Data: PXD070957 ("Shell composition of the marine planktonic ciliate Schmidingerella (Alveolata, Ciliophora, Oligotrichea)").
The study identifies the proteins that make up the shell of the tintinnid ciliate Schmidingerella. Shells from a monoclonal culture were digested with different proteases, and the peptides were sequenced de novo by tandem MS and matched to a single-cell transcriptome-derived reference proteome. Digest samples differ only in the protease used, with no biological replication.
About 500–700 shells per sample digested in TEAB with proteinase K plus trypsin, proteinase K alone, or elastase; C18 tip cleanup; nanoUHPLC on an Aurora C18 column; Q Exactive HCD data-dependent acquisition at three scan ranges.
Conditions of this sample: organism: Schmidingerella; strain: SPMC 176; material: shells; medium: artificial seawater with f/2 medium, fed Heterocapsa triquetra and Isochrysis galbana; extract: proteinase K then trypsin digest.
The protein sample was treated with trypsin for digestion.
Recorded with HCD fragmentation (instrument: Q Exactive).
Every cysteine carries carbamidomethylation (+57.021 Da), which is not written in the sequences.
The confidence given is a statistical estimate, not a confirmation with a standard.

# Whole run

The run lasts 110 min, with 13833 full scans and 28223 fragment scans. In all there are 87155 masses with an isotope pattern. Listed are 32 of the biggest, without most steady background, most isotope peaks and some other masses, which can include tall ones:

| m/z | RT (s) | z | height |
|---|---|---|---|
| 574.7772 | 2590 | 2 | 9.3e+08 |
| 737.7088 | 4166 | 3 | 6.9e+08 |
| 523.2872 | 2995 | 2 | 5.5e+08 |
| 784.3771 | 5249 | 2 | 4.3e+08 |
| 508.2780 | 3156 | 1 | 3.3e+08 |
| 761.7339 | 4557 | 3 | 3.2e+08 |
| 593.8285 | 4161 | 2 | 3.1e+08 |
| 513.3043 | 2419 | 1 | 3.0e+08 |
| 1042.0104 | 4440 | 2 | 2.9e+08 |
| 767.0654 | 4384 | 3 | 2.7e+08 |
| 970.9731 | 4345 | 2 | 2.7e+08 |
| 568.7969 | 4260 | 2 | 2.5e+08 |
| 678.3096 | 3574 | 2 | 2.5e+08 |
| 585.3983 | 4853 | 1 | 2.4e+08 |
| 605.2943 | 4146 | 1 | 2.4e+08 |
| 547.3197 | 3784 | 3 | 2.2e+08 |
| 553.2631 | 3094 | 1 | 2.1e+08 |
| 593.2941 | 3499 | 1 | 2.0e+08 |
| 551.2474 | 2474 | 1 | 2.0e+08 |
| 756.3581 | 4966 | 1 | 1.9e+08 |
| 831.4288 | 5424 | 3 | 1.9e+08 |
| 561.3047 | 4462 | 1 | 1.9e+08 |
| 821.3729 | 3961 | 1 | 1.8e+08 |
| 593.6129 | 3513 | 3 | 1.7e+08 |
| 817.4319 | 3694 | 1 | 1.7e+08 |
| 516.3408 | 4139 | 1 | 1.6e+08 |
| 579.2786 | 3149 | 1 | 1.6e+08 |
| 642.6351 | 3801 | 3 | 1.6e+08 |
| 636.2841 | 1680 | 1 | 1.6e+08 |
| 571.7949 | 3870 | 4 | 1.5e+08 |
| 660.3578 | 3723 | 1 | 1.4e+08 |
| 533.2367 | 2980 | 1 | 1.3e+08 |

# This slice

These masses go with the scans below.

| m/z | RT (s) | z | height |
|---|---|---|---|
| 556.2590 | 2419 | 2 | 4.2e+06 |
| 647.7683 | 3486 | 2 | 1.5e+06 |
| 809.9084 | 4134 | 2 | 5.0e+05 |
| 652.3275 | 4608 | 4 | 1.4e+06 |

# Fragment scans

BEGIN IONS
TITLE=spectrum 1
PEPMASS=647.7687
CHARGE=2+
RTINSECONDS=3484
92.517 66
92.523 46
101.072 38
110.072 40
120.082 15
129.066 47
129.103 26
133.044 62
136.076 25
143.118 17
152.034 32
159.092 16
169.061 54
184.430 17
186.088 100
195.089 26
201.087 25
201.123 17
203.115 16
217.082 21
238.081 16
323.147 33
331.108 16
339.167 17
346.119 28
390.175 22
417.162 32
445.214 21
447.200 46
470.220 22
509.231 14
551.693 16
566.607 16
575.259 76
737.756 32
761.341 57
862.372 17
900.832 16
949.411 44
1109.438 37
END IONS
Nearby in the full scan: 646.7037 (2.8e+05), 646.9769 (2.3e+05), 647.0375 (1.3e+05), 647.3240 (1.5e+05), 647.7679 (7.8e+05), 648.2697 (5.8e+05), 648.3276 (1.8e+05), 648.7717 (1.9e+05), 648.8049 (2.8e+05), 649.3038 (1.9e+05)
Fragment annotation: 390.175 is y3+, 447.200 is y4+, 575.259 is y6+, 761.341 is y7+, 862.372 is y8+, 949.411 is y9+, 1109.438 is y10+, 186.088 is b2+, 346.119 is b3+, 169.061 is b2-NH3+, 129.066 is internal GA, 195.089 is internal GH, 323.147 is internal GAGH, 101.072 is Q immonium, 110.072 is H immonium, 120.082 is F immonium, 133.044 is C(cam) immonium, 159.092 is W immonium
Ranking:
#1 GQCSTWGAGHFS (0.99)

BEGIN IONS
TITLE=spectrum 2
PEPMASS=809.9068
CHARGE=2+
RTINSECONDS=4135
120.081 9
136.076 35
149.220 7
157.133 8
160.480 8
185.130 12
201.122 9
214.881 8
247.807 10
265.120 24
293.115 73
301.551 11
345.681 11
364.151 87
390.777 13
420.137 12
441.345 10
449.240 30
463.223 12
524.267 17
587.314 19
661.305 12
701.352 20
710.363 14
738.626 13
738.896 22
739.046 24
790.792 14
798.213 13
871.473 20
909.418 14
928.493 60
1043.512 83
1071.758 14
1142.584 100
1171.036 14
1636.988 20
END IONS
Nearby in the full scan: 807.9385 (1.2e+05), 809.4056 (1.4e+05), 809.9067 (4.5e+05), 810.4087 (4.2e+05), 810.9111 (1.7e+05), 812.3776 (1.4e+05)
Fragment annotation: 587.314 is y5+, 701.352 is y6+, 871.473 is y8+, 928.493 is y9+, 1043.512 is y10+, 1142.584 is y11+, 293.115 is b2+, 364.151 is b3+, 265.120 is a2+, 157.133 is internal AI-CO, 185.130 is internal AI, 201.122 is internal SL, 136.076 is Y immonium
Ranking:
#1 YEAIVDGGINPDSLR (0.99)

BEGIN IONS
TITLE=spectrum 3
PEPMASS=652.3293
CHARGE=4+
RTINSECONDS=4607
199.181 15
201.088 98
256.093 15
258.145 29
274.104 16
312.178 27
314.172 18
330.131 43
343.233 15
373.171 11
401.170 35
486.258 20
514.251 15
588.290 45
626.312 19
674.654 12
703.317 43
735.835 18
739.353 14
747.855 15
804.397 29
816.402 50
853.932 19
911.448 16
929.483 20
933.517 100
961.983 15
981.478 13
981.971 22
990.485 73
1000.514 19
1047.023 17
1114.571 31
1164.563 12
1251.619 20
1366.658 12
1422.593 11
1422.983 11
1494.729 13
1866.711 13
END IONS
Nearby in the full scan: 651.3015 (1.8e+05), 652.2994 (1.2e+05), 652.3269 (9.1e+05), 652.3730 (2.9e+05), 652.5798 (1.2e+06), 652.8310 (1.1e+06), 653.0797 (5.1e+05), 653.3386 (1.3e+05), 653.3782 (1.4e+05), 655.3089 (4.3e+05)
Fragment annotation: 312.178 is y2+, 588.290 is y4+, 703.317 is y5+, 816.402 is y6+, 929.483 is y7+, 1000.514 is y8+, 1114.571 is y9+, 1251.619 is y10+, 626.312 is y10++, 1366.658 is y11+, 1494.729 is y12+, 747.855 is y12++, 804.397 is y13++, 853.932 is y14++, 911.448 is y15++, 961.983 is y16++, 990.485 is y17++, 1047.023 is y18++, 201.088 is b2+, 330.131 is b3+, 401.170 is b4+, 514.251 is b5+, 739.353 is y12-NH3++, 981.971 is y17-NH3++, 981.478 is b10-H2O+, 373.171 is a4+, 486.258 is a5+, 256.093 is internal GTD-H2O, 274.104 is internal GTD, 314.172 is internal EAI
Ranking:
#1 AEEAIIGTDVLQDHNAILDFEHR (0.99)

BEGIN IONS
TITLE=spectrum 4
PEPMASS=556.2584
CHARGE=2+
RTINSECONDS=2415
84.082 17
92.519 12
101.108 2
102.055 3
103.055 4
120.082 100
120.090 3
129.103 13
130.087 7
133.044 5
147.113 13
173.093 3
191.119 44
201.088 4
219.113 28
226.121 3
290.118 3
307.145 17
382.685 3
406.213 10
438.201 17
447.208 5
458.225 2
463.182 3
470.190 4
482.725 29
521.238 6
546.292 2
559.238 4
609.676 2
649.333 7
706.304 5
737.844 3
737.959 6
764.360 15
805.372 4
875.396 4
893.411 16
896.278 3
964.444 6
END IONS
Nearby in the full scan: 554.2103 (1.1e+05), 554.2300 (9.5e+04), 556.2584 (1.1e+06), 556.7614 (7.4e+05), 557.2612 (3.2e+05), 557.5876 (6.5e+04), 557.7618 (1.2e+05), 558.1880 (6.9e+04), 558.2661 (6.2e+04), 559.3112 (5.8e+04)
Fragment annotation: 147.113 is y1+, 307.145 is y2+, 406.213 is y3+, 521.238 is y4+, 649.333 is y5+, 764.360 is y6+, 382.685 is y6++, 893.411 is y7+, 447.208 is y7++, 964.444 is y8+, 482.725 is y8++, 219.113 is b2+, 463.182 is b4+, 706.304 is b6+, 805.372 is b7+, 129.103 is y1-H2O+, 130.087 is y1-NH3+, 290.118 is y2-NH3+, 875.396 is y7-H2O+, 438.201 is y7-H2O++, 191.119 is a2+, 173.093 is internal AE-CO, 201.088 is internal AE, 458.225 is internal DKDV, 84.082 is K-NH3 immonium, 101.108 is K immonium, 102.055 is E immonium, 120.082 is F immonium, 133.044 is C(cam) immonium
Ranking:
#1 FAEDKDVCK (0.99)

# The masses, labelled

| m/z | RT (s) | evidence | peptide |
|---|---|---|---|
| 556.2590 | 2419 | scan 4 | FAEDKDVCK |
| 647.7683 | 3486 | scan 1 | GQCSTWGAGHFS |
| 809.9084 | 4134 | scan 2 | YEAIVDGGINPDSLR |
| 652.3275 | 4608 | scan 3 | AEEAIIGTDVLQDHNAILDFEHR |